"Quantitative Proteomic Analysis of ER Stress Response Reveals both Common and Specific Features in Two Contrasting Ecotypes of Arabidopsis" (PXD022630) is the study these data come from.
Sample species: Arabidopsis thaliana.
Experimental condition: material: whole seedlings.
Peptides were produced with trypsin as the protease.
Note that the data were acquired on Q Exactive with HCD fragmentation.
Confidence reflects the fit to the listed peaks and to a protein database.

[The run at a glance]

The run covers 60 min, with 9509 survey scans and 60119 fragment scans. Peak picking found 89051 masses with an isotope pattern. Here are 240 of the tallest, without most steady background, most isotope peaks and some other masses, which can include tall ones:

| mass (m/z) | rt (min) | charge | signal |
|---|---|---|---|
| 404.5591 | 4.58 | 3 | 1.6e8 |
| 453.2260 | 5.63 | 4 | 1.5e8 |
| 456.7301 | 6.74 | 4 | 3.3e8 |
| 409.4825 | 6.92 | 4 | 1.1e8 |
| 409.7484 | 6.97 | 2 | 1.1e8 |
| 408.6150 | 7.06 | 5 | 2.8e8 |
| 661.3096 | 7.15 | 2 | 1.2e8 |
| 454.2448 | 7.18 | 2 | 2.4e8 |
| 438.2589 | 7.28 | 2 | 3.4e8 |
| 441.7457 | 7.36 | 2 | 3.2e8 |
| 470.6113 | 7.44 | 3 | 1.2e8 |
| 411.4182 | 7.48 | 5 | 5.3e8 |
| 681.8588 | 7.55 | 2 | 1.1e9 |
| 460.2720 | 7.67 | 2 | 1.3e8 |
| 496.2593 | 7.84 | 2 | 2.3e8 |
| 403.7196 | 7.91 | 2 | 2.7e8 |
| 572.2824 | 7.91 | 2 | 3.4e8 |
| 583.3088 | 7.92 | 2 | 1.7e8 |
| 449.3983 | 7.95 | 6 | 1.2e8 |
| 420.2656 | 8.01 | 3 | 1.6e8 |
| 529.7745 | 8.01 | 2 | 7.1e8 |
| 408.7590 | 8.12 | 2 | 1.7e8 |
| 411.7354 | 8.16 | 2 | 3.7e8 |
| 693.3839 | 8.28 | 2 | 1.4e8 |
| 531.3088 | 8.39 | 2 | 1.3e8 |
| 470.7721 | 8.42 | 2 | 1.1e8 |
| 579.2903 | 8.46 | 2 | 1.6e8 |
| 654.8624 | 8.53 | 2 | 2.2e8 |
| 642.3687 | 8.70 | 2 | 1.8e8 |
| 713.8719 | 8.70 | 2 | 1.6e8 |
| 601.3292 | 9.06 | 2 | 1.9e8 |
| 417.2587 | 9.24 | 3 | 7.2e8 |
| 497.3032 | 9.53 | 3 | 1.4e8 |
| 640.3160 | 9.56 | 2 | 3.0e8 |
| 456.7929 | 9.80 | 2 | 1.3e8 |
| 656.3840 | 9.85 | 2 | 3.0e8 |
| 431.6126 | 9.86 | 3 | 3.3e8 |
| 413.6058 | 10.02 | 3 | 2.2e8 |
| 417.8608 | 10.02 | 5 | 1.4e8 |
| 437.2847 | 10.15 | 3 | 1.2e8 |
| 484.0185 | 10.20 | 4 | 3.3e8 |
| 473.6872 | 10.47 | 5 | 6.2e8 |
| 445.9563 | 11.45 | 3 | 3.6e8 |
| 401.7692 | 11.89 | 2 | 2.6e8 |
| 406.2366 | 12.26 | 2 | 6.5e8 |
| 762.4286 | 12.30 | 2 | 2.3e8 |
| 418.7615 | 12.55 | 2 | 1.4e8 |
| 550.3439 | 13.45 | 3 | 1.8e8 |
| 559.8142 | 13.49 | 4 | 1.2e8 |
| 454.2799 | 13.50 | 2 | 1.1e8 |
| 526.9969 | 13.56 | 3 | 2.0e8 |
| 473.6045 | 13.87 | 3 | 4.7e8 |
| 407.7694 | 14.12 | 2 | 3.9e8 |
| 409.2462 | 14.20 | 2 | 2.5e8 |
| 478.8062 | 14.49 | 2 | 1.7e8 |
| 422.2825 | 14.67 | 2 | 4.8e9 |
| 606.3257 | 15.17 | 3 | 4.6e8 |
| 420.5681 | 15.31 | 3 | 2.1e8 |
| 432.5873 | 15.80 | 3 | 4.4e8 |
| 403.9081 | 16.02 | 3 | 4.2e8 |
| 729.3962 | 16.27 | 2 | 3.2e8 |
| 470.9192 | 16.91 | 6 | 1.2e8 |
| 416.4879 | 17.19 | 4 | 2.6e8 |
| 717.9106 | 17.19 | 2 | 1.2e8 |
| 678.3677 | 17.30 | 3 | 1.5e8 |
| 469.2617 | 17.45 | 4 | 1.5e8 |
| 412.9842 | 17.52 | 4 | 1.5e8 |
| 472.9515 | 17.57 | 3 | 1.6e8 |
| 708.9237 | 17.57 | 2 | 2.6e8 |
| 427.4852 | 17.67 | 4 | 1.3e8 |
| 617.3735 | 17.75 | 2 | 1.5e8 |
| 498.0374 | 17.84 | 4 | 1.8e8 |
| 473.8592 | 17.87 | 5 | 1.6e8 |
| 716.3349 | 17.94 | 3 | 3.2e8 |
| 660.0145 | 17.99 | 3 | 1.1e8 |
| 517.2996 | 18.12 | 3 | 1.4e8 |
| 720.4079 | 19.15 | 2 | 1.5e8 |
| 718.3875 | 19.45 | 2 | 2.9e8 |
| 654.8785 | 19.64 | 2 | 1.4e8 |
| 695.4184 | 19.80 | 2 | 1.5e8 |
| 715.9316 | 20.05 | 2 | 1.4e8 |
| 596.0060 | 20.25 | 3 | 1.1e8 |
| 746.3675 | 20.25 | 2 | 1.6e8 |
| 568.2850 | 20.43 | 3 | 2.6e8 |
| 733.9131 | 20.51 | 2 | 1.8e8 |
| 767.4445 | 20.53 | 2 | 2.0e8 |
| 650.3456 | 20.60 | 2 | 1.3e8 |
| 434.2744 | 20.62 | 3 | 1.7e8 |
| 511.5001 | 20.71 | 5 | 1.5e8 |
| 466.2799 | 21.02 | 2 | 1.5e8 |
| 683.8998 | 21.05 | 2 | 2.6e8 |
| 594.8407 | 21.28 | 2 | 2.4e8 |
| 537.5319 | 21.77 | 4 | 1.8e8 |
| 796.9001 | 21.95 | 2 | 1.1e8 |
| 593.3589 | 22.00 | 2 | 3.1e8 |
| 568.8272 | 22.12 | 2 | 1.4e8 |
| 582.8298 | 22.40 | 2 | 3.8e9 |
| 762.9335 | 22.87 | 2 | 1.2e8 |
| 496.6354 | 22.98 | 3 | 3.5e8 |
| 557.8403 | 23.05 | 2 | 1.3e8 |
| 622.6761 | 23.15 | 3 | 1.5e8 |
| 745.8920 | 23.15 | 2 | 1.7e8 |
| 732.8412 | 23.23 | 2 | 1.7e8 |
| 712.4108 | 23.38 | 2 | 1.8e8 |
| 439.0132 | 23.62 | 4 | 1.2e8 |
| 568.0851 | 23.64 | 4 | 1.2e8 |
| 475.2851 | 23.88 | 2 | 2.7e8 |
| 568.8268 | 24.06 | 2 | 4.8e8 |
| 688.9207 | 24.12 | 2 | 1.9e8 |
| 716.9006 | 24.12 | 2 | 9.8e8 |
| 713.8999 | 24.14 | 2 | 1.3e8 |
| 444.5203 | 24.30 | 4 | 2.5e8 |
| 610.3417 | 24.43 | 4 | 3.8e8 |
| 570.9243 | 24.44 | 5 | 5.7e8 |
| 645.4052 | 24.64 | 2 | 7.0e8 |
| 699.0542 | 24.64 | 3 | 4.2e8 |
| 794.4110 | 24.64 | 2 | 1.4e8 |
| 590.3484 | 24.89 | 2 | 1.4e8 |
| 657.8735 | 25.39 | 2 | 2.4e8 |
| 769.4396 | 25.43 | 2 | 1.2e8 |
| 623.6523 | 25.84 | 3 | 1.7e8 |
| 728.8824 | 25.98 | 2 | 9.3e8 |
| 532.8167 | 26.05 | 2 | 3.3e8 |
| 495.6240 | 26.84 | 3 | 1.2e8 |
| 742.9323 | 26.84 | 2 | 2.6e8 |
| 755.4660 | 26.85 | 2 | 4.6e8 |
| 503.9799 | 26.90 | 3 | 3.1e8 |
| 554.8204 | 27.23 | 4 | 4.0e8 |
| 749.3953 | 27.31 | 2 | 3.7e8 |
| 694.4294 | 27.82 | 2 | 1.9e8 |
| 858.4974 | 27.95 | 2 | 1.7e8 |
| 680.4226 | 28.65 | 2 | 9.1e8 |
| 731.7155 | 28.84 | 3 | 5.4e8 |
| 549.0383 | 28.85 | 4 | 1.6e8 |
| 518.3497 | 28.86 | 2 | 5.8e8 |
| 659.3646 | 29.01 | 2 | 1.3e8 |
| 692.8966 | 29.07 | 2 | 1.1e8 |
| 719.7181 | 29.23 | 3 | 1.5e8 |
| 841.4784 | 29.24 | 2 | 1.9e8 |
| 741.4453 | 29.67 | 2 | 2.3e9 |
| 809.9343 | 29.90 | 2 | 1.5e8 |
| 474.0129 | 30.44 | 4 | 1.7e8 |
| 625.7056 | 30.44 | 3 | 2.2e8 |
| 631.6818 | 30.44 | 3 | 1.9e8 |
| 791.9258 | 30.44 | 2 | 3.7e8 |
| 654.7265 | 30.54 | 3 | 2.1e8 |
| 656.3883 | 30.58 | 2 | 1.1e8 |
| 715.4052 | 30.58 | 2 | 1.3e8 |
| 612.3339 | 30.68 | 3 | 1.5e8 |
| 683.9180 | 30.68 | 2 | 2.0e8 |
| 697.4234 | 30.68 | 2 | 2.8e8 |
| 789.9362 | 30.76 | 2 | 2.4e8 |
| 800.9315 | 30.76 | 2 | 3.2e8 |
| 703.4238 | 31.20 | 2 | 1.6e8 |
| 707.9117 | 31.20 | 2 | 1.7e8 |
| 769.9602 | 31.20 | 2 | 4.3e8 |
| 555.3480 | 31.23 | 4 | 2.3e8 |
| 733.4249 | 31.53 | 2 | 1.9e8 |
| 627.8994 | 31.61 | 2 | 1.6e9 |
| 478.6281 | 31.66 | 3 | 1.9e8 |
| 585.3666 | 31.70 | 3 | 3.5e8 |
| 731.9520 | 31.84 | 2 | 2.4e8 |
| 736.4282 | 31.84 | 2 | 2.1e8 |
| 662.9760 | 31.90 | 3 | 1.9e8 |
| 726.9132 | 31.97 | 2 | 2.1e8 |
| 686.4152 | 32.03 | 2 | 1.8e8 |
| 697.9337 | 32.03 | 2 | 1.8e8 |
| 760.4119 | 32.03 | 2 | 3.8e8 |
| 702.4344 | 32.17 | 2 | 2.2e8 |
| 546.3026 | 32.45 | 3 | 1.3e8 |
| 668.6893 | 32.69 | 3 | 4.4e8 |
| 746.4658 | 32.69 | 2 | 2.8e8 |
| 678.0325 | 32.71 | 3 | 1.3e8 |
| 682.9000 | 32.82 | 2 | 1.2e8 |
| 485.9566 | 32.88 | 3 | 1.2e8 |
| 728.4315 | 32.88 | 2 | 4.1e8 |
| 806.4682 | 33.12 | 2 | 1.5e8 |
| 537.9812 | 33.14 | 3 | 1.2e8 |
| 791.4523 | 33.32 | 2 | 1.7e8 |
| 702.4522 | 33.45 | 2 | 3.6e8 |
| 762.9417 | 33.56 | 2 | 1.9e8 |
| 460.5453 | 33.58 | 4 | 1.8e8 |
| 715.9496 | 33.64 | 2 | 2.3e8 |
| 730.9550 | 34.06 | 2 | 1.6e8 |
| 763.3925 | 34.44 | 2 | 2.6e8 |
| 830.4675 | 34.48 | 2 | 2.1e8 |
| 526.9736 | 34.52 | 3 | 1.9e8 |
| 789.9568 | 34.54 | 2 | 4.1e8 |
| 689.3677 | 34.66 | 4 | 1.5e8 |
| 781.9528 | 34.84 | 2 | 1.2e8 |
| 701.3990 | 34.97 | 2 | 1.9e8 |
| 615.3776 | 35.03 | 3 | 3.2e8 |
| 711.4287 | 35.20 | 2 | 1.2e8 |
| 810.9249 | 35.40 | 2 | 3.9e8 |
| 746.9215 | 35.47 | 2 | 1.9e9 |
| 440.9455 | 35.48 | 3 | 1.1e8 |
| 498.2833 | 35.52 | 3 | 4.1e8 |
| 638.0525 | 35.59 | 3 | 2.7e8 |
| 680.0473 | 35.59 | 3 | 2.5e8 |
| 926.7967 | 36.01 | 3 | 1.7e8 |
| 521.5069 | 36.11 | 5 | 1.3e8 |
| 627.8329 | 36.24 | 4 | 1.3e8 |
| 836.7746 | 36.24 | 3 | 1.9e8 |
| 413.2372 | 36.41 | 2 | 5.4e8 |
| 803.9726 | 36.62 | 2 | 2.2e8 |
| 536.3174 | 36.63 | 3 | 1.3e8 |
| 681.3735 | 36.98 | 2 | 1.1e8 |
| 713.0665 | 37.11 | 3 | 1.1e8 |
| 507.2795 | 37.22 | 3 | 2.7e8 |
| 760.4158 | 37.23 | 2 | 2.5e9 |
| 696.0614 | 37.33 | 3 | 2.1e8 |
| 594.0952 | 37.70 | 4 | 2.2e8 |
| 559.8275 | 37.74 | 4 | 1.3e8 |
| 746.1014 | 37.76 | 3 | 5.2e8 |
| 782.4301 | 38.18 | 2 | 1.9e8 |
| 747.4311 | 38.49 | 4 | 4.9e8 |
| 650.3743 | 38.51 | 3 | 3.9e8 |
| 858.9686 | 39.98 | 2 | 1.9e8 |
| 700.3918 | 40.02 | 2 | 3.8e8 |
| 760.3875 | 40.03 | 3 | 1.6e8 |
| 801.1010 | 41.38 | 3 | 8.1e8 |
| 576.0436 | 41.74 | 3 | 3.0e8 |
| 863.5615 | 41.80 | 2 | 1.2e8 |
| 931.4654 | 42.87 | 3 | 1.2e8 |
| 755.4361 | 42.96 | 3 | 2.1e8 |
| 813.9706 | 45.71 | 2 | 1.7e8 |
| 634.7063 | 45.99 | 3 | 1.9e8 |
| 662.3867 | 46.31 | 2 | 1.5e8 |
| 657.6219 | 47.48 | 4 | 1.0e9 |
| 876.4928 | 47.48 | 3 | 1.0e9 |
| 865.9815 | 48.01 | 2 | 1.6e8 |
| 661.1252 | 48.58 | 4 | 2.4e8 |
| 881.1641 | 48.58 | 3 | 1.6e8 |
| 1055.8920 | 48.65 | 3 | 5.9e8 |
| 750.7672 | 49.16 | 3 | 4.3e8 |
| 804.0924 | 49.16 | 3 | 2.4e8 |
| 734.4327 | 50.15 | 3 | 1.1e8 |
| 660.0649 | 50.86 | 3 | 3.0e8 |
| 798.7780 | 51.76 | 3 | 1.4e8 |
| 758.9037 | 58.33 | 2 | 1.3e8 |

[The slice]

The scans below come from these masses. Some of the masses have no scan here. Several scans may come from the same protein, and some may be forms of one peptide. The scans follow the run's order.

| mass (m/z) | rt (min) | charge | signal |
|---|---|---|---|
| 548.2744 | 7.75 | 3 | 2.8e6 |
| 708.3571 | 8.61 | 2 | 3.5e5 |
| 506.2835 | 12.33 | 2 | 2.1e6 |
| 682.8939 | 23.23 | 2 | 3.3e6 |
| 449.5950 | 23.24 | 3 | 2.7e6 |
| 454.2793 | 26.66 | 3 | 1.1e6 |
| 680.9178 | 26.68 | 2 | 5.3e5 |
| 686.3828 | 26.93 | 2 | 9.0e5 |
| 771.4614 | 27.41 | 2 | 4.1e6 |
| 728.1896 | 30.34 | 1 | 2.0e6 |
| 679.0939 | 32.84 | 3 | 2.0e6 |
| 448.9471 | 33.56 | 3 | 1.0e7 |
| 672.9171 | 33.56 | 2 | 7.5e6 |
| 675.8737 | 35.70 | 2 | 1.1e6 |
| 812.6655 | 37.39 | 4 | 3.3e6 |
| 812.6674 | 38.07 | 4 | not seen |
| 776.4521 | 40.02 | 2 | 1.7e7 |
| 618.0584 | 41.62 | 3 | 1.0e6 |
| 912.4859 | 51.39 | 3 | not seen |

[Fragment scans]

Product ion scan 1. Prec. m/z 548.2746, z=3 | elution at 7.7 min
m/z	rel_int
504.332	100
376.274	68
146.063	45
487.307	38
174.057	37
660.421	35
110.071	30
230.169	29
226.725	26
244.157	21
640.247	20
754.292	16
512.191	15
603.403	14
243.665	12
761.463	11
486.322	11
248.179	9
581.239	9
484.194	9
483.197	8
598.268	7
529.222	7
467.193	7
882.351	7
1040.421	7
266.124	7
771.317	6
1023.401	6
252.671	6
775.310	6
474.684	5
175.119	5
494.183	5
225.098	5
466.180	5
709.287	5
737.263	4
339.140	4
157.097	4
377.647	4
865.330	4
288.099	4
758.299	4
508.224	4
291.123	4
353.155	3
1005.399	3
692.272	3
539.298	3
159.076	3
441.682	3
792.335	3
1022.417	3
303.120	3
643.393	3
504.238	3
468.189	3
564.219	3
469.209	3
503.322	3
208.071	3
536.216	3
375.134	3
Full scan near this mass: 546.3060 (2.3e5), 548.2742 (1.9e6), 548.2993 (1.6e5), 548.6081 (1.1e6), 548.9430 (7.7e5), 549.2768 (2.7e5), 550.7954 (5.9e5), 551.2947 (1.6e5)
Best candidate: (+42.01)-MNSHQNQTGVQK(+229.16) (confident, 99%)
From: Dehydrin Xero 2 (XERO2, P42758)
Peak identities:
- y1 +K(+229.16), 376.274
- y2 +Q, 504.332
- y2²⁺, 252.671
- y3 +V, 603.403
- y4 +G, 660.421
- y5 +T, 761.463
- b1 +(+42.01)-M, 174.057
- b2 +N, 288.099
- b3 +S, 375.134
- b4 +H, 512.191
- b5 +Q, 640.247
- b6 +N, 754.292
- b6²⁺, 377.647
- b7 +Q, 882.351
- b7²⁺, 441.682
- b9 +TG, 1040.421
- y2-H2O, 486.322
- y2-NH3, 487.307
- y2-NH3²⁺, 244.157
- y4-NH3, 643.393
- b4-H2O, 494.183
- b6-NH3, 737.263
- b7-NH3, 865.330
- b8-H2O²⁺, 483.197
- b9-H2O, 1022.417
- b9-NH3, 1023.401
- a1, 146.063
- a4, 484.194
- internal GV, 157.097
- internal TG, 159.076
- internal SH, 225.098
- internal HQ, 266.124
- internal NSH, 339.140
- internal SHQ, 353.155
- internal NSHQ, 467.193
- internal HQNQ, 508.224
- immonium H, 110.071
- intact tag, 230.169
- internal NSHQ isotope, 468.189

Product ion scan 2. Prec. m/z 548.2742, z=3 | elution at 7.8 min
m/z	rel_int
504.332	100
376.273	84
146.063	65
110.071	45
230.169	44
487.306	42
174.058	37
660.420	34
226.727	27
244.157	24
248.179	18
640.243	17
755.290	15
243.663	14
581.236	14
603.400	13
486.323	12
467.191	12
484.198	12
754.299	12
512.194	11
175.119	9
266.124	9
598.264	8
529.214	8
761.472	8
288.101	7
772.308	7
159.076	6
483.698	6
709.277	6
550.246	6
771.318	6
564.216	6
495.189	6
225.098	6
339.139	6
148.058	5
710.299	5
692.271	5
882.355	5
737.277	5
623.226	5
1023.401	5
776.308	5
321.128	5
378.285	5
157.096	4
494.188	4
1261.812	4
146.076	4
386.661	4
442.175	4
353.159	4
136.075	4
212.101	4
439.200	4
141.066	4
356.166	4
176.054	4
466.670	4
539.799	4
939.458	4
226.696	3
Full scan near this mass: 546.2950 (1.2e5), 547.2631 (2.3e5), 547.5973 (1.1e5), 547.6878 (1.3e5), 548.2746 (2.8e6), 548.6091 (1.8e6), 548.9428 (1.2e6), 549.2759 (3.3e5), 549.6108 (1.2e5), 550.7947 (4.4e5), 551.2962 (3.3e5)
The same precursor as scan 1 and at about the same time. Recurring here: that scan's b5, b6, b7, y1, y2, y3, y4 and y5.
Best candidate: (+42.01)-MNSHQNQTGVQK(+229.16) (confident, 99%)
From: Dehydrin Xero 2 (XERO2, P42758)
Peak identities:
- y1 +K(+229.16), 376.273
- y2 +Q, 504.332
- y3 +V, 603.400
- y4 +G, 660.420
- y5 +T, 761.472
- b1 +(+42.01)-M, 174.058
- b2 +N, 288.101
- b4 +SH, 512.194
- b5 +Q, 640.243
- b6 +N, 754.299
- b7 +Q, 882.355
- y2-H2O, 486.323
- y2-NH3, 487.306
- y2-NH3²⁺, 244.157
- b4-H2O, 494.188
- b5-NH3, 623.226
- b6-NH3, 737.277
- b8-NH3²⁺, 483.698
- b9-NH3, 1023.401
- a1, 146.063
- a4, 484.198
- internal TG-H2O, 141.066
- internal GV, 157.096
- internal TG, 159.076
- internal SH, 225.098
- internal HQ, 266.124
- internal NSH-H2O, 321.128
- internal NSH, 339.139
- internal SHQ, 353.159
- internal NSHQ, 467.191
- immonium H, 110.071
- intact tag, 230.169

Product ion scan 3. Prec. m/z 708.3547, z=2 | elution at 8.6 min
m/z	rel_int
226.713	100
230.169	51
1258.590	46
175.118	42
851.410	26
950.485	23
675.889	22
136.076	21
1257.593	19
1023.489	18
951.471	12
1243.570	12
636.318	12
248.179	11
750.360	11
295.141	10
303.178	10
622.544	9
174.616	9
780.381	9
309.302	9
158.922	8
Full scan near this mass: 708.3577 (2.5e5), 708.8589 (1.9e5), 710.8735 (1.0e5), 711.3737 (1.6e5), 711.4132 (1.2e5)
Best candidate: (+229.16)-YNENTVYQR (confident, 99%)
From: Protein OBERON 4 (OBE4, Q84TI3)
Peak identities:
- y1 +R, 175.118
- y2 +Q, 303.178
- y8, 1023.489
- b3 +(+229.16)-YNE, 636.318
- b4 +N, 750.360
- b5 +T, 851.410
- b6 +V, 950.485
- immonium Y, 136.076
- intact tag, 230.169

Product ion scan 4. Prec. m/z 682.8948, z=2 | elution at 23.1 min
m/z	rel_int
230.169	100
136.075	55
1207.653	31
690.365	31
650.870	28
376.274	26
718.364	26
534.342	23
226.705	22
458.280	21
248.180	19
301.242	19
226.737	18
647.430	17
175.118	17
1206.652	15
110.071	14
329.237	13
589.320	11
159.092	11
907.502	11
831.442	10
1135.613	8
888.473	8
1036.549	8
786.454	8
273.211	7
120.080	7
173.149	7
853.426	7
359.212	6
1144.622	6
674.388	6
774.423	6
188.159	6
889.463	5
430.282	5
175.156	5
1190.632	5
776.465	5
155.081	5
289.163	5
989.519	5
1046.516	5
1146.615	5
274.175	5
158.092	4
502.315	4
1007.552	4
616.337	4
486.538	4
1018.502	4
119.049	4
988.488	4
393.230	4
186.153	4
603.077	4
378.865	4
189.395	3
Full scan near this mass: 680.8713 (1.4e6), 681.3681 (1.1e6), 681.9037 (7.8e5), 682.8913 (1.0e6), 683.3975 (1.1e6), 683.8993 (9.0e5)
Best candidate: (+229.16)-VEMELGTK(+229.16) (confident, 99%)
From: Succinate dehydrogenase subunit 5, mitochondrial (SDH5, Q9SX77)
Peak identities:
- y1 +K(+229.16), 376.274
- y3 +GT, 534.342
- y4 +L, 647.430
- y5 +E, 776.465
- y6 +M, 907.502
- y7 +E, 1036.549
- b1 +(+229.16)-V, 329.237
- b2 +E, 458.280
- b3 +M, 589.320
- b4 +E, 718.364
- b5 +L, 831.442
- b6 +G, 888.473
- b7 +T, 989.519
- a1, 301.242
- a2, 430.282
- a4, 690.365
- p-NH3²⁺, 674.388
- intact tag, 230.169
- b6 isotope, 889.463

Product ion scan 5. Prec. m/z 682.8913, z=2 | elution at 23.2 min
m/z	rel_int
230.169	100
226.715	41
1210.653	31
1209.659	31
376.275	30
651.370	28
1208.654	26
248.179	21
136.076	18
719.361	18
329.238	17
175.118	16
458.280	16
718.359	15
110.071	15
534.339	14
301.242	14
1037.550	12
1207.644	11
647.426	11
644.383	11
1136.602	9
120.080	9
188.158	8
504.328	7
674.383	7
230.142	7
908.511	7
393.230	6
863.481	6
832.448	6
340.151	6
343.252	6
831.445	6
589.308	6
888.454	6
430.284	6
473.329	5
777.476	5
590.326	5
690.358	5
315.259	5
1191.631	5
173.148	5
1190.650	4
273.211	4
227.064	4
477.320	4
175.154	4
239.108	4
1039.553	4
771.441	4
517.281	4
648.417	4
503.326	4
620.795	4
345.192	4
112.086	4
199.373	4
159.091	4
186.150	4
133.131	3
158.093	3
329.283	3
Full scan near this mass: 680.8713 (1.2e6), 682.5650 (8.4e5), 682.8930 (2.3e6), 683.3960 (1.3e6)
The same precursor as scan 4 and at about the same time. Recurring here: that scan's b2, b3, b4, b5, b6, y1, y3 and y4.
Best candidate: (+229.16)-VEMELGTK(+229.16) (confident, 99%)
From: Succinate dehydrogenase subunit 5, mitochondrial (SDH5, Q9SX77)
Peak identities:
- y1 +K(+229.16), 376.275
- y2 +T, 477.320
- y3 +G, 534.339
- y4 +L, 647.426
- b1 +(+229.16)-V, 329.238
- b2 +E, 458.280
- b3 +M, 589.308
- b4 +E, 718.359
- b5 +L, 831.445
- b6 +G, 888.454
- a1, 301.242
- a2, 430.284
- a4, 690.358
- p-NH3²⁺, 674.383
- intact tag, 230.169
- b5 isotope, 832.448

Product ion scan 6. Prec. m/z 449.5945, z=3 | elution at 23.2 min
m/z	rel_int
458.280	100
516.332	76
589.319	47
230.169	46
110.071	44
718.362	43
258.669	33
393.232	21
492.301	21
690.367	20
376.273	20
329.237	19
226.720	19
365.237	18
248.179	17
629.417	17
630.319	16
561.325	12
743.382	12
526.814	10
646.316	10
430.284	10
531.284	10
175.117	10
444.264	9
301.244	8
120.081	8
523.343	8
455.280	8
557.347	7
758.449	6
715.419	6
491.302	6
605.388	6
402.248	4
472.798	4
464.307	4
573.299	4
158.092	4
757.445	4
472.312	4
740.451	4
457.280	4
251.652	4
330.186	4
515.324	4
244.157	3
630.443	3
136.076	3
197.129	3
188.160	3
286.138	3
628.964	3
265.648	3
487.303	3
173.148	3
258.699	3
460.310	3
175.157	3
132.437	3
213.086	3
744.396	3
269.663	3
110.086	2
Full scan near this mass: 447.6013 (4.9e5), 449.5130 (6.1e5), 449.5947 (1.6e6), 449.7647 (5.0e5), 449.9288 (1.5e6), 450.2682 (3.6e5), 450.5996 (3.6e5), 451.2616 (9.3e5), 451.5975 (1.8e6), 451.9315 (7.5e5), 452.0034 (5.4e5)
Relative to scan 5, this peptide measures about 18.01 Da lighter. Recurring here: scan 5's b1, b2, b3, b4 and y1. Shifted by that mass: that scan's y3 to 516.332, y4 to 629.417.
Best candidate: (+229.16)-VEMELGT(-18.01)K(+229.16) (probable, 85%); none of these (unlikely, 15%)
From: Succinate dehydrogenase subunit 5, mitochondrial (SDH5, Q9SX77)
Peak identities:
- y1 +K(+229.16), 376.273
- y3 +GT(-18.01), 516.332
- y3²⁺, 258.669
- y4 +L, 629.417
- y5 +E, 758.449
- b1 +(+229.16)-V, 329.237
- b2 +E, 458.280
- b3 +M, 589.319
- b4 +E, 718.362
- y5-H2O, 740.451
- a1, 301.244
- a2, 430.284
- a3, 561.325
- a4, 690.367
- intact tag, 230.169

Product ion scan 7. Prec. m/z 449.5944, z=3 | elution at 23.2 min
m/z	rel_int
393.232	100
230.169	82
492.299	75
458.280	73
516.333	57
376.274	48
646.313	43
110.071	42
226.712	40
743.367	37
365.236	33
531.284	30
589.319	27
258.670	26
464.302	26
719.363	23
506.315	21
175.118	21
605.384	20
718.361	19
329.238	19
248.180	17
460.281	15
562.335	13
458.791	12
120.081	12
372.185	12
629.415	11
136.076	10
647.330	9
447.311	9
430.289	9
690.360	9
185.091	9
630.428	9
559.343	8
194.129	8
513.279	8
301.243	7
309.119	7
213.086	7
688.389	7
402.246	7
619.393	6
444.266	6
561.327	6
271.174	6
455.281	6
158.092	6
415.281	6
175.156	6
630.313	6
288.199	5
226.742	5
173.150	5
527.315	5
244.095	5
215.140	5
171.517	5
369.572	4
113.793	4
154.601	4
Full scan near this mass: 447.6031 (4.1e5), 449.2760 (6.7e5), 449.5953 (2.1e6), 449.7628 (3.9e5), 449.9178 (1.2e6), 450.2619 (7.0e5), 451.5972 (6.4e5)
The same precursor as scan 6 and at about the same time. The peaks in common include that scan's b1, b2, b3, b4, y1, y3, y3²⁺ and y4.
Best candidate: (+229.16)-VEMELGT(-18.01)K(+229.16) (probable, 90%)
From: Succinate dehydrogenase subunit 5, mitochondrial (SDH5, Q9SX77)
Peak identities:
- y1 +K(+229.16), 376.274
- y3 +GT(-18.01), 516.333
- y3²⁺, 258.670
- y4 +L, 629.415
- b1 +(+229.16)-V, 329.238
- b2 +E, 458.280
- b3 +M, 589.319
- b4 +E, 718.361
- a1, 301.243
- a2, 430.289
- a3, 561.327
- a4, 690.360
- intact tag, 230.169
- y4 isotope, 630.428

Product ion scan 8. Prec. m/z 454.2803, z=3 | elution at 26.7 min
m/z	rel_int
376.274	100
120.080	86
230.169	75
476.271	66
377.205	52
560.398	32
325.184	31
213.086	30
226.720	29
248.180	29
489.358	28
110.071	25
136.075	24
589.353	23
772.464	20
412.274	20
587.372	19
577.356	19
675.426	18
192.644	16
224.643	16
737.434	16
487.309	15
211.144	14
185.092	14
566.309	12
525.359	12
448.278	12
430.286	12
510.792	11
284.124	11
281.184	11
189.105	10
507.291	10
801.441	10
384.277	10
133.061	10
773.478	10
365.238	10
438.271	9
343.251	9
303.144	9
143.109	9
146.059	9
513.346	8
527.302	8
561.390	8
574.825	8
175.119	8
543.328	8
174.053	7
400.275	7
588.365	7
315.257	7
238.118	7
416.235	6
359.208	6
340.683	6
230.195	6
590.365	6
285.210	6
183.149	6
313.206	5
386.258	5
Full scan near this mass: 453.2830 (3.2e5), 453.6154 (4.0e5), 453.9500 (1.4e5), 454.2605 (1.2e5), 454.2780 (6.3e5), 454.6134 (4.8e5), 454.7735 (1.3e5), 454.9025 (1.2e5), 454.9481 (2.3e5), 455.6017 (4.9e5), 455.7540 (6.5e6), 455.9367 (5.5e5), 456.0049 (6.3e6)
Best candidate: (+229.16)-M(+15.99)VIPDALK(+229.16) (confident, 99%)
From: Large ribosomal subunit protein uL13y (RPL13AB, Q9LRX8) (or a close relative)
Peak identities:
- y1 +K(+229.16), 376.274
- y2 +L, 489.358
- y3 +A, 560.398
- y4 +D, 675.426
- y5 +P, 772.464
- b1 +(+229.16)-M(+15.99), 377.205
- b2 +V, 476.271
- b3 +I, 589.353
- b5 +PD, 801.441
- b2-CH4SO, 412.274
- b3-CH4SO, 525.359
- b5-CH4SO, 737.434
- p-H2O³⁺, 448.278
- internal PDA, 284.124
- intact tag, 230.169
- b3 isotope, 590.365
- y5 isotope, 773.478

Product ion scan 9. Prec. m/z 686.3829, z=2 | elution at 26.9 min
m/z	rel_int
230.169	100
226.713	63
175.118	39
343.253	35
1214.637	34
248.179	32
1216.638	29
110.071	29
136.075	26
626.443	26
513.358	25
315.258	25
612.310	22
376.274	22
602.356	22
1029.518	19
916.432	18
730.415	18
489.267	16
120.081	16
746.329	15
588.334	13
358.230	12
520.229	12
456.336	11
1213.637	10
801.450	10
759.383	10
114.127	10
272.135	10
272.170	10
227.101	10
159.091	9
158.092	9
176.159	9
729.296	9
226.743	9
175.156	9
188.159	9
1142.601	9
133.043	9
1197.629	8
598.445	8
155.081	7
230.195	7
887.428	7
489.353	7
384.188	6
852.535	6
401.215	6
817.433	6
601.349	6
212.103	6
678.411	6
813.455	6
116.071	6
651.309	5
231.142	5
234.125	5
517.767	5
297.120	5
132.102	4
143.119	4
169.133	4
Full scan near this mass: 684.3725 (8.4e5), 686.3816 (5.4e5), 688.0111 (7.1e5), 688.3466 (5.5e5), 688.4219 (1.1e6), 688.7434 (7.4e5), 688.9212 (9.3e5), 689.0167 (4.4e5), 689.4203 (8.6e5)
Best candidate: (+229.16)-LIGLPEAC(+57.02)NR (confident, 99%)
From: Protein OBERON 4 (OBE4, Q84TI3)
Peak identities:
- y1 +R, 175.118
- y4 +AC(+57.02)N, 520.229
- y6 +PE, 746.329
- y8 +GL, 916.432
- y9 +I, 1029.518
- b1 +(+229.16)-L, 343.253
- b2 +I, 456.336
- b3 +G, 513.358
- b4 +L, 626.443
- b6 +PE, 852.535
- b9 +AC(+57.02)N, 1197.629
- y1-NH3, 158.092
- y2-NH3, 272.135
- y6-NH3, 729.296
- a1, 315.258
- a4, 598.445
- immonium C(cam), 133.043
- intact tag, 230.169

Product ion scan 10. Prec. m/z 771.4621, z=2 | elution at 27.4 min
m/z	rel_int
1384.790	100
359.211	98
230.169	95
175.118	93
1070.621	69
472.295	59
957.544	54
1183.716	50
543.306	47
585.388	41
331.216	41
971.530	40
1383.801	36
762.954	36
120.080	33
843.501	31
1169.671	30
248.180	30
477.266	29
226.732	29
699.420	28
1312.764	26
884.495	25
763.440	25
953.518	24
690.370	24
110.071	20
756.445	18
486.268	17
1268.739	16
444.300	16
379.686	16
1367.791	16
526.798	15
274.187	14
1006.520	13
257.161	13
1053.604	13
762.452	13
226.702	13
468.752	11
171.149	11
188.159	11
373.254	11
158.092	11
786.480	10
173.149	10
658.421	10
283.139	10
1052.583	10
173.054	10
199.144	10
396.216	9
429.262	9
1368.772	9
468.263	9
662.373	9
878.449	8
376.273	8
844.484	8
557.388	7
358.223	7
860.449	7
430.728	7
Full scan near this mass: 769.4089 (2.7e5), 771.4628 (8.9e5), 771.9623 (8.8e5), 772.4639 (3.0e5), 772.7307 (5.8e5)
Best candidate: (+229.16)-ELLNGQSVVVVR (confident, 99%)
From: Large ribosomal subunit protein uL13y (RPL13AB, Q9LRX8)
Peak identities:
- y1 +R, 175.118
- y2 +V, 274.187
- y3 +V, 373.254
- y6 +SVV, 658.421
- y7 +Q, 786.480
- y8 +G, 843.501
- y9 +N, 957.544
- y11 +LL, 1183.716
- b1 +(+229.16)-E, 359.211
- b2 +L, 472.295
- b4 +LN, 699.420
- b5 +G, 756.445
- b6 +Q, 884.495
- b7 +S, 971.530
- b9 +VV, 1169.671
- b10 +V, 1268.739
- b11 +V, 1367.791
- y1-NH3, 158.092
- y2-NH3, 257.161
- b7-H2O, 953.518
- b8-H2O, 1052.583
- a1, 331.216
- a2, 444.300
- a3, 557.388
- p-H2O²⁺, 762.452
- p-NH3²⁺, 762.954
- internal VV-CO, 171.149
- internal VV, 199.144
- intact tag, 230.169
- b11 isotope, 1368.772

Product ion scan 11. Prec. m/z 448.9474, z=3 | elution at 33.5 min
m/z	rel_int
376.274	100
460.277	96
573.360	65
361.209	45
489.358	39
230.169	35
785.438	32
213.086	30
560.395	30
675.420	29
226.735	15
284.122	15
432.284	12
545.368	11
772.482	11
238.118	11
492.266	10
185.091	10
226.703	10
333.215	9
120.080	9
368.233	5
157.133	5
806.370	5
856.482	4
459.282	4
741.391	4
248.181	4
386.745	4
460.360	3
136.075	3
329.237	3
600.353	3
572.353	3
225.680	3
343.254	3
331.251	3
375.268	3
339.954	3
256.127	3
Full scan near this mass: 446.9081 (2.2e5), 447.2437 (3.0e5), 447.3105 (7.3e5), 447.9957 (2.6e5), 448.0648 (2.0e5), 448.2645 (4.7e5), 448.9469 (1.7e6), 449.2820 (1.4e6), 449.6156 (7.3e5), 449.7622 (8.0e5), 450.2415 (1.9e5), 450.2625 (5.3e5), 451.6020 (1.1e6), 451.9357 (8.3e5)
Compared with scan 8, this peptide measures about 16.00 Da lighter. The peaks in common include scan 8's y1, y2, y3 and y4. Shifted by that mass: that scan's b1 to 361.209, b2 to 460.277, b3 to 573.360, b5 to 785.438.
Best candidate: (+229.16)-MVIPDALK(+229.16) (confident, 99%)
From: Large ribosomal subunit protein uL13y (RPL13AB, Q9LRX8) (or a close relative)
Peak identities:
- y1 +K(+229.16), 376.274
- y2 +L, 489.358
- y3 +A, 560.395
- y4 +D, 675.420
- y5²⁺ +P, 386.745
- b1 +(+229.16)-M, 361.209
- b2 +V, 460.277
- b3 +I, 573.360
- b5 +PD, 785.438
- b6 +A, 856.482
- a1, 333.215
- a2, 432.284
- a3, 545.368
- internal PD-CO, 185.091
- internal PD, 213.086
- internal PDA, 284.122
- intact tag, 230.169

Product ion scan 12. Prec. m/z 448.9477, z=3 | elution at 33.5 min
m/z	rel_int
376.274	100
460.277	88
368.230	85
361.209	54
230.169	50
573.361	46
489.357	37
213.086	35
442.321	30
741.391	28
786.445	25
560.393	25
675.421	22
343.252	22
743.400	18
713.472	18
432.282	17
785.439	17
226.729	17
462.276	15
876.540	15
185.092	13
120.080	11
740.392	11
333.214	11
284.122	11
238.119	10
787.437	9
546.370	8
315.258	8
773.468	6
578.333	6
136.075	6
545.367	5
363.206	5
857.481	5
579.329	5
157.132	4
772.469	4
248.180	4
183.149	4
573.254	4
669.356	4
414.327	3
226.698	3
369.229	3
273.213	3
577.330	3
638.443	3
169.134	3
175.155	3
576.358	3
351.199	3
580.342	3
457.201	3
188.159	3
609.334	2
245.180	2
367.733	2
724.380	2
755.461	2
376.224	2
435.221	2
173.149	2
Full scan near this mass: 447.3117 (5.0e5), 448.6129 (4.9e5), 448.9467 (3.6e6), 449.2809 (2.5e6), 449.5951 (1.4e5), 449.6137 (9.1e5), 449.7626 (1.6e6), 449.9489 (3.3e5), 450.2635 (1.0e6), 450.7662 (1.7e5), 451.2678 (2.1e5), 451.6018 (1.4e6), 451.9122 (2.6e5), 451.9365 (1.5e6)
Same precursor as scan 11 and at about the same time. The peaks in common include scan 11's b1, b2, b3, b5, y1, y2, y3 and y4.
Best candidate: (+229.16)-MVIPDALK(+229.16) (confident, 99%)
From: Large ribosomal subunit protein uL13y (RPL13AB, Q9LRX8) (or a close relative)
Peak identities:
- y1 +K(+229.16), 376.274
- y2 +L, 489.357
- y2²⁺, 245.180
- y3 +A, 560.393
- y4 +D, 675.421
- y5 +P, 772.469
- b1 +(+229.16)-M, 361.209
- b2 +V, 460.277
- b3 +I, 573.361
- b5 +PD, 785.439
- a1, 333.214
- a2, 432.282
- a3, 545.367
- internal PD-CO, 185.092
- internal PD, 213.086
- internal PDA, 284.122
- intact tag, 230.169

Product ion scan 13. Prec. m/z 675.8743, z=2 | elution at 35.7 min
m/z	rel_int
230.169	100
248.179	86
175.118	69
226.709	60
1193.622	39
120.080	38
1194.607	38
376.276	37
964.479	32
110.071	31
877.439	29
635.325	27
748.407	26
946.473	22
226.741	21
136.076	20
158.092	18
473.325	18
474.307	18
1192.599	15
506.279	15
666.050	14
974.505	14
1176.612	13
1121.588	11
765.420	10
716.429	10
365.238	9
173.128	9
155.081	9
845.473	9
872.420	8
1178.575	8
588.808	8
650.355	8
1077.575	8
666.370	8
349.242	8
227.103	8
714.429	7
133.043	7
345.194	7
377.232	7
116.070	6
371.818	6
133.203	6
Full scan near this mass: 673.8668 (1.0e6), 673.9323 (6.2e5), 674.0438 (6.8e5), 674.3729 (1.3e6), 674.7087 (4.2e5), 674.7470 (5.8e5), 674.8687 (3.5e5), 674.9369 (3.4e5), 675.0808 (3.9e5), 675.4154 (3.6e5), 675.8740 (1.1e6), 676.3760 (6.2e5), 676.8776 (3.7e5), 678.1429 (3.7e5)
Best candidate: (+229.16)-FEELESIVR (confident, 99%)
From: Protein OBERON 4 (OBE4, Q84TI3)
Peak identities:
- y1 +R, 175.118
- y4 +SIV, 474.307
- y6 +LE, 716.429
- y7 +E, 845.473
- y8 +E, 974.505
- b1 +(+229.16)-F, 377.232
- b2 +E, 506.279
- b3 +E, 635.325
- b4 +L, 748.407
- b5 +E, 877.439
- b6 +S, 964.479
- b7 +I, 1077.575
- b8 +V, 1176.612
- y1-NH3, 158.092
- b6-H2O, 946.473
- a1, 349.242
- immonium F, 120.080
- intact tag, 230.169

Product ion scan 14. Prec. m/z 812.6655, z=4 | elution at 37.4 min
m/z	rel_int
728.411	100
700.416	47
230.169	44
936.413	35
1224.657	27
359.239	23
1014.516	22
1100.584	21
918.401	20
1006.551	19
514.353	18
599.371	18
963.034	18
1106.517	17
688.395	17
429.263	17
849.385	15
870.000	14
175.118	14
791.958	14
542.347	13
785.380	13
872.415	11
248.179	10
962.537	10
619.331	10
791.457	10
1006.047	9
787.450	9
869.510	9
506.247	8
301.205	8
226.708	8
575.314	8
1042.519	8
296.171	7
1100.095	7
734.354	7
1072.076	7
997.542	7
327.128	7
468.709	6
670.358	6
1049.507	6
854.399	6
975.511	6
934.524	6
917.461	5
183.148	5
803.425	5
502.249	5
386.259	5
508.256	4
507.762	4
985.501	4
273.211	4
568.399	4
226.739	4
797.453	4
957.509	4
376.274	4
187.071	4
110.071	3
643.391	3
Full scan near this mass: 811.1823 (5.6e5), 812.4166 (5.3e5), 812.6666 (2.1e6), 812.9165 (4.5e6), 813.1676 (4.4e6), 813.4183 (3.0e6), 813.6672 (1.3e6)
Best candidate: (+229.16)-M(+15.99)EIDDSIGMSGEGVK(+229.16)PLPNDITDALR (confident, 99%)
From: Succinate dehydrogenase subunit 5, mitochondrial (SDH5, Q9SX77)
Peak identities:
- y1 +R, 175.118
- y3 +AL, 359.239
- y5 +TD, 575.314
- y6 +I, 688.395
- y7 +D, 803.425
- y8 +N, 917.461
- y9 +P, 1014.516
- y9²⁺, 507.762
- y11 +PL, 1224.657
- y12²⁺ +K(+229.16), 791.457
- y14²⁺ +GV, 869.510
- y16²⁺ +GE, 962.537
- y17²⁺ +S, 1006.047
- y19²⁺ +GM, 1100.095
- b2 +(+229.16)-M(+15.99)E, 506.247
- b3 +I, 619.331
- b4 +D, 734.354
- b5 +D, 849.385
- b6 +S, 936.413
- b7 +I, 1049.507
- b8 +G, 1106.517
- y17-NH3²⁺, 997.542
- b4-CH4SO, 670.358
- b5-CH4SO, 785.380
- b6-CH4SO, 872.415
- b6-H2O, 918.401
- b7-CH4SO, 985.501
- b8-CH4SO, 1042.519
- internal PND, 327.128
- internal GVK(+229.16), 514.353
- internal K(+229.16)PL, 568.399
- internal EGVK(+229.16), 643.391
- intact tag, 230.169
- y9²⁺ isotope, 508.256
- y12²⁺ isotope, 791.958
- y14²⁺ isotope, 870.000
- y16²⁺ isotope, 963.034
- y17²⁺ isotope, 1006.551

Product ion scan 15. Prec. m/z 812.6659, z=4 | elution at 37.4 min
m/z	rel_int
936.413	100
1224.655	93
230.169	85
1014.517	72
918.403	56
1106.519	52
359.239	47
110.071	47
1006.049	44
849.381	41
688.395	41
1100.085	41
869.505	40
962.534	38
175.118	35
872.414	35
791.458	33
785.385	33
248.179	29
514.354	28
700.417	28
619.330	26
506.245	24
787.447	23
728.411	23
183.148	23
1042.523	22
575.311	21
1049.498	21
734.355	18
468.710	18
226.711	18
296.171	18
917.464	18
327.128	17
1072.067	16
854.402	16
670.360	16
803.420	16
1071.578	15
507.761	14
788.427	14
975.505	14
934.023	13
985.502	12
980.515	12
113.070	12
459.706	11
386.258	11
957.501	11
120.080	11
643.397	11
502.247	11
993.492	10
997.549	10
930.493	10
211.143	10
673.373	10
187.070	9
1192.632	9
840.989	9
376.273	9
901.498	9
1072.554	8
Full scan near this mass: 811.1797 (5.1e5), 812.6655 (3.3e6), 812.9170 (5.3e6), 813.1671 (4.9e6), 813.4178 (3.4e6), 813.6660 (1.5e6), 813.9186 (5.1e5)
Same precursor as scan 14 and at about the same time. Shared peaks include scan 14's y9, y9²⁺, y11, y12²⁺, y14²⁺, y16²⁺, y17²⁺ and y19²⁺.
Best candidate: (+229.16)-M(+15.99)EIDDSIGMSGEGVK(+229.16)PLPNDITDALR (confident, 99%)
From: Succinate dehydrogenase subunit 5, mitochondrial (SDH5, Q9SX77)
Peak identities:
- y1 +R, 175.118
- y3 +AL, 359.239
- y5 +TD, 575.311
- y6 +I, 688.395
- y7 +D, 803.420
- y8 +N, 917.464
- y9 +P, 1014.517
- y9²⁺, 507.761
- y11 +PL, 1224.655
- y12²⁺ +K(+229.16), 791.458
- y13²⁺ +V, 840.989
- y14²⁺ +G, 869.505
- y15²⁺ +E, 934.023
- y16²⁺ +G, 962.534
- y17²⁺ +S, 1006.049
- y18²⁺ +M, 1071.578
- y19²⁺ +G, 1100.085
- b2 +(+229.16)-M(+15.99)E, 506.245
- b3 +I, 619.330
- b4 +D, 734.355
- b5 +D, 849.381
- b6 +S, 936.413
- b7 +I, 1049.498
- b8 +G, 1106.519
- b4-CH4SO, 670.360
- b5-CH4SO, 785.385
- b6-CH4SO, 872.414
- b6-H2O, 918.403
- b7-CH4SO, 985.502
- b8-CH4SO, 1042.523
- internal PL-CO, 183.148
- internal GE, 187.070
- internal PL, 211.143
- internal PND, 327.128
- internal GVK(+229.16), 514.354
- internal EGVK(+229.16), 643.397
- intact tag, 230.169
- y18²⁺ isotope, 1072.067
- y18²⁺ 2nd isotope, 1072.554

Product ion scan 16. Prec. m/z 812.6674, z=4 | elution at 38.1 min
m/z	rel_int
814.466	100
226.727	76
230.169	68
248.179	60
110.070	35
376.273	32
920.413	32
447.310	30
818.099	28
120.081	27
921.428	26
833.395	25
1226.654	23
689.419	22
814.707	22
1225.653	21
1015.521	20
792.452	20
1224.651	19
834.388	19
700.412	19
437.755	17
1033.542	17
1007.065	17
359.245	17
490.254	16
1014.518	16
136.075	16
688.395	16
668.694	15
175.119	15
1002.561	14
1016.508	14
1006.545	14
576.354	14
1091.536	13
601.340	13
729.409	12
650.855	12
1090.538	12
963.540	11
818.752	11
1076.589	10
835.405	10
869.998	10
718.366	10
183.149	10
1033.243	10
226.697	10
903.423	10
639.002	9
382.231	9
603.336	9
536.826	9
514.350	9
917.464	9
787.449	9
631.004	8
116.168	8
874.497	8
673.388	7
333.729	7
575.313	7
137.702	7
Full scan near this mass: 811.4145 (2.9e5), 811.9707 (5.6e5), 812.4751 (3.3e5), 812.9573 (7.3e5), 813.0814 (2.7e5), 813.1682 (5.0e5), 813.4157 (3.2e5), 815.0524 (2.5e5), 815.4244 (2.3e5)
Same precursor as scan 15. A modification may sit on another residue here, which would move the fragments between the two sites. Shared peaks include that scan's y1, y3, y5, y6, y8, y9 and y11.
Best candidate: (+229.16)-MEIDDSIGM(+15.99)SGEGVK(+229.16)PLPNDITDALR (confident, 99%)
From: Succinate dehydrogenase subunit 5, mitochondrial (SDH5, Q9SX77)
Peak identities:
- y1 +R, 175.119
- y3 +AL, 359.245
- y5 +TD, 575.313
- y6 +I, 688.395
- y8 +ND, 917.464
- y9 +P, 1014.518
- y11 +PL, 1224.651
- b2 +(+229.16)-ME, 490.254
- b3 +I, 603.336
- b4 +D, 718.366
- b5 +D, 833.395
- b6 +S, 920.413
- b8 +IG, 1090.538
- b7-H2O, 1015.521
- intact tag, 230.169
- b5 isotope, 834.388
- b5 2nd isotope, 835.405
- b6 isotope, 921.428
- b7-H2O isotope, 1016.508
- b8 isotope, 1091.536
- y11 isotope, 1225.653
- y11 2nd isotope, 1226.654

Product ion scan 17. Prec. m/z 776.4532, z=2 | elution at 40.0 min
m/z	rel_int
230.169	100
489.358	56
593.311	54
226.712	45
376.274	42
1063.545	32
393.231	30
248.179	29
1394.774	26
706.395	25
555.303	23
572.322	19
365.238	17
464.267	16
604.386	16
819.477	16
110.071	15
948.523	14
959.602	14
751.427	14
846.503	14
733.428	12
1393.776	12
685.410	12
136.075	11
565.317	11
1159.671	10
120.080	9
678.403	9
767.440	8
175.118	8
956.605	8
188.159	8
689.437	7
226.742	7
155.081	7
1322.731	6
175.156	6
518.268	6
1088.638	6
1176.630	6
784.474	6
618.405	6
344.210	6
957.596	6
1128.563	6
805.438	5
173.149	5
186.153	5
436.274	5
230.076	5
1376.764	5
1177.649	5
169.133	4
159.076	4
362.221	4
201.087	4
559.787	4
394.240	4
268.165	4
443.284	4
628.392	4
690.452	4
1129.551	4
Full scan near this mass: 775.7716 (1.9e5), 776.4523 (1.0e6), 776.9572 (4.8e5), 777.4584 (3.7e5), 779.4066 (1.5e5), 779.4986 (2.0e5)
Best candidate: (+229.16)-YAEILEDLK(+229.16) (confident, 99%)
From: Uncharacterized protein AT4g35360 (F23E12.80, O65492)
Peak identities:
- y1 +K(+229.16), 376.274
- y2 +L, 489.358
- y3 +D, 604.386
- y4 +E, 733.428
- y5 +L, 846.503
- y6 +I, 959.602
- y7 +E, 1088.638
- y8 +A, 1159.671
- b1 +(+229.16)-Y, 393.231
- b2 +A, 464.267
- b3 +E, 593.311
- b4 +I, 706.395
- b5 +L, 819.477
- b6 +E, 948.523
- b7 +D, 1063.545
- b8 +L, 1176.630
- a1, 365.238
- a2, 436.274
- a3, 565.317
- a4, 678.403
- p-H2O²⁺, 767.440
- internal AE, 201.087
- immonium Y, 136.075
- intact tag, 230.169
- b1 isotope, 394.240
- b8 isotope, 1177.649

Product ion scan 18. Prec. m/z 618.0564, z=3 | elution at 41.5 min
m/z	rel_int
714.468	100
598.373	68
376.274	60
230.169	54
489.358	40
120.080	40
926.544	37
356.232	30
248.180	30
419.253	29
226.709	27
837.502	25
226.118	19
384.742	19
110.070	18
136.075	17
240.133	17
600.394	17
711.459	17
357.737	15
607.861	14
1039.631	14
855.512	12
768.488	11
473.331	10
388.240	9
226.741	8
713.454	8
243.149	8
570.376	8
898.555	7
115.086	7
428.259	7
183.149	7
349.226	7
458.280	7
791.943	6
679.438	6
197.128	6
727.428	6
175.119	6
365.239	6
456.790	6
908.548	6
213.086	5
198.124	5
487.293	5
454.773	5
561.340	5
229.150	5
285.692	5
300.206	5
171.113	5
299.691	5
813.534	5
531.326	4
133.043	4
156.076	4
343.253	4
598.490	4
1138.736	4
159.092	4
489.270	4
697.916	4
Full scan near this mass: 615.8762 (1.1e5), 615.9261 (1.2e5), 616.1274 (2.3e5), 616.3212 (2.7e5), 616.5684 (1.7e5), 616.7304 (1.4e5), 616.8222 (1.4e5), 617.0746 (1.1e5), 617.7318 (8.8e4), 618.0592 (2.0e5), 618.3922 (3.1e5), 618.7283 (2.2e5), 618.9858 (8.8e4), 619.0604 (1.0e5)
Best candidate: (+229.16)-GTPILGSALVPQLK(+229.16) (confident, 99%)
From: F13M7.2 protein (F13M7.2, Q9MAU7)
Peak identities:
- y1 +K(+229.16), 376.274
- y2 +L, 489.358
- y4 +PQ, 714.468
- y4²⁺, 357.737
- y5 +V, 813.534
- b2 +(+229.16)-GT, 388.240
- b4 +PI, 598.373
- b5 +L, 711.459
- b6 +G, 768.488
- b7 +S, 855.512
- b8 +A, 926.544
- b9 +L, 1039.631
- y3-NH3, 600.394
- y4-NH3²⁺, 349.226
- b7-H2O, 837.502
- b8-H2O, 908.548
- a4, 570.376
- a8, 898.555
- internal LG, 171.113
- internal VP, 197.128
- internal PQ-CO, 198.124
- internal PQ, 226.118
- intact tag, 230.169

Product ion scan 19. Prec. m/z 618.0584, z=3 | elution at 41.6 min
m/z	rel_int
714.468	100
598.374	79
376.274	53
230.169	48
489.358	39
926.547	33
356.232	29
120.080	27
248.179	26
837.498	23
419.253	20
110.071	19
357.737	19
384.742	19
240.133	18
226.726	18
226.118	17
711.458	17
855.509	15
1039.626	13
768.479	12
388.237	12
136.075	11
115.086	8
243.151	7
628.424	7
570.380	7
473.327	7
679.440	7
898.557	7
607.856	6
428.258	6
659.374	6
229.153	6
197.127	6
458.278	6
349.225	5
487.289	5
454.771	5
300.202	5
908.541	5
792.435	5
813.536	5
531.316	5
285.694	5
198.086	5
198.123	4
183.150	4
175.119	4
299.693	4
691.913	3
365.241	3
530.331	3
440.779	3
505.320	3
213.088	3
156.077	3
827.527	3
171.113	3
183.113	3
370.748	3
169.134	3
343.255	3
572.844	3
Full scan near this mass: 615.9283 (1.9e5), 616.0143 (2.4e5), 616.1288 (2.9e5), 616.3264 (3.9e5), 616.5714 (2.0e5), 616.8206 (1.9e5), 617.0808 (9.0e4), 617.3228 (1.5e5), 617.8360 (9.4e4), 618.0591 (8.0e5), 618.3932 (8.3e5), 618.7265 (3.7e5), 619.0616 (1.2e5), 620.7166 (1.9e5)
The same precursor as scan 18 and at about the same time. Shared peaks include that scan's b7, b8, b9, y1, y2, y4, y4²⁺ and y5.
Best candidate: (+229.16)-GTPILGSALVPQLK(+229.16) (confident, 99%)
From: F13M7.2 protein (F13M7.2, Q9MAU7)
Peak identities:
- y1 +K(+229.16), 376.274
- y2 +L, 489.358
- y4 +PQ, 714.468
- y4²⁺, 357.737
- y5 +V, 813.536
- b2 +(+229.16)-GT, 388.237
- b4 +PI, 598.374
- b5 +L, 711.458
- b6 +G, 768.479
- b7 +S, 855.509
- b8 +A, 926.547
- b9 +L, 1039.626
- y4-NH3²⁺, 349.225
- b7-H2O, 837.498
- b8-H2O, 908.541
- a4, 570.380
- a7, 827.527
- a8, 898.557
- internal VP-CO, 169.134
- internal LG, 171.113
- internal VP, 197.127
- internal PQ-CO, 198.123
- internal PQ, 226.118
- intact tag, 230.169

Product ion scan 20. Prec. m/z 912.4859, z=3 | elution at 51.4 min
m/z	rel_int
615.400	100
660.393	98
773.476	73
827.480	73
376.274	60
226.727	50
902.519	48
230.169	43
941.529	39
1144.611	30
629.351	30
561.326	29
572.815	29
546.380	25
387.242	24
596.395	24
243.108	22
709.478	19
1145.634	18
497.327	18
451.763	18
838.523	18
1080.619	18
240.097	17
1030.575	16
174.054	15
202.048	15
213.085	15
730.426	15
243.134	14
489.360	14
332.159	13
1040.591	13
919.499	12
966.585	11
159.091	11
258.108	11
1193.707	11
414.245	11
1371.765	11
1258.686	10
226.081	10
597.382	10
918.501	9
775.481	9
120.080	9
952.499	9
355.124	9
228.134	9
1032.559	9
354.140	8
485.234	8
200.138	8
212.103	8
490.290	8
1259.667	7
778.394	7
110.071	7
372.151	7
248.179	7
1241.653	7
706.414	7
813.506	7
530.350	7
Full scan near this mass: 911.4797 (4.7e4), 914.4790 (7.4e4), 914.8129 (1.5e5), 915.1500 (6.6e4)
Best candidate: (+229.16)-ERQVEIC(+57.02)AVEM(+15.99)ELERGSPK(+229.16) as its M+1 isotope (unlikely, 35%); (+229.16)-NWILSGREGMVDVFSPDNLK(+229.16) (unlikely, 15%); none of these (possible, 50%)
From: Protein OBERON 4 (OBE4, Q84TI3), if the peptide is right
Peak identities for the first candidate:
- y1 +K(+229.16), 376.274
- y5, 773.476
- y5²⁺, 387.242
- y6 +E, 902.519
- y6²⁺, 451.763
- intact tag, 230.169

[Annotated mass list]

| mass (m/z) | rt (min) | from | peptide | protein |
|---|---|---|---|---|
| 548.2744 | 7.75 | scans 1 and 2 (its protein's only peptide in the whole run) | (+42.01)-MNSHQNQTGVQK(+229.16) | XERO2 (rests on one peptide) |
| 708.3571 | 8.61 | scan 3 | (+229.16)-YNENTVYQR | OBE4 |
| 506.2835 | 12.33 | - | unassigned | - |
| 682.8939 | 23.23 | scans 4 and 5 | (+229.16)-VEMELGTK(+229.16) | SDH5 |
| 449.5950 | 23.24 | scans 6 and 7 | (+229.16)-VEMELGT(-18.01)K(+229.16) | SDH5 |
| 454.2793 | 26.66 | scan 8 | (+229.16)-M(+15.99)VIPDALK(+229.16) | RPL13AB (or a close relative) |
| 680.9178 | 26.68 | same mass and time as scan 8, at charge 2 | (+229.16)-M(+15.99)VIPDALK(+229.16) | RPL13AB (or a close relative) |
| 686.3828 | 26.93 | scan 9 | (+229.16)-LIGLPEAC(+57.02)NR | OBE4 |
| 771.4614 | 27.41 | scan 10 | (+229.16)-ELLNGQSVVVVR | RPL13AB |
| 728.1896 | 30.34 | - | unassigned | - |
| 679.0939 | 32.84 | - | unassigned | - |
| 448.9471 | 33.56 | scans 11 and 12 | (+229.16)-MVIPDALK(+229.16) | RPL13AB (or a close relative) |
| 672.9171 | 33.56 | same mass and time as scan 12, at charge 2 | (+229.16)-MVIPDALK(+229.16) | RPL13AB (or a close relative) |
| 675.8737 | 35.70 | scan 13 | (+229.16)-FEELESIVR | OBE4 |
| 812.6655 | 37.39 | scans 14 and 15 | (+229.16)-M(+15.99)EIDDSIGMSGEGVK(+229.16)PLPNDITDALR | SDH5 |
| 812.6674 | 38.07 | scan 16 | (+229.16)-MEIDDSIGM(+15.99)SGEGVK(+229.16)PLPNDITDALR | SDH5 |
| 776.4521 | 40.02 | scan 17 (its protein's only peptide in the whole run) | (+229.16)-YAEILEDLK(+229.16) | F23E12.80 (rests on one peptide) |
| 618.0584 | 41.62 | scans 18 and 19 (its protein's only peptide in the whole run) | (+229.16)-GTPILGSALVPQLK(+229.16) | F13M7.2 (rests on one peptide) |
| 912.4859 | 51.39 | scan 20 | (+229.16)-ERQVEIC(+57.02)AVEM(+15.99)ELERGSPK(+229.16) as its M+1 isotope (only a guess) | OBE4, if the peptide is right |

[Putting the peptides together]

- Scans 3, 9 and 13: 3 peptides of Protein OBERON 4 (OBE4, Q84TI3). These scans cover residues 594-602, 959-968 and 1056-1064 of its 1162 residues. Scan 20 may belong here too.
- Scans 4, 5, 6, 7, 14, 15 and 16: 2 peptides of Succinate dehydrogenase subunit 5, mitochondrial (SDH5, Q9SX77). These scans cover residues 166-191 and 215-222 of its 257 residues.
- Scans 8, 10, 11 and 12: 2 peptides of Large ribosomal subunit protein uL13y (RPL13AB, Q9LRX8). These scans cover residues 31-42 and 123-130 of its 206 residues. 1 of the peptides could also come from a close relative.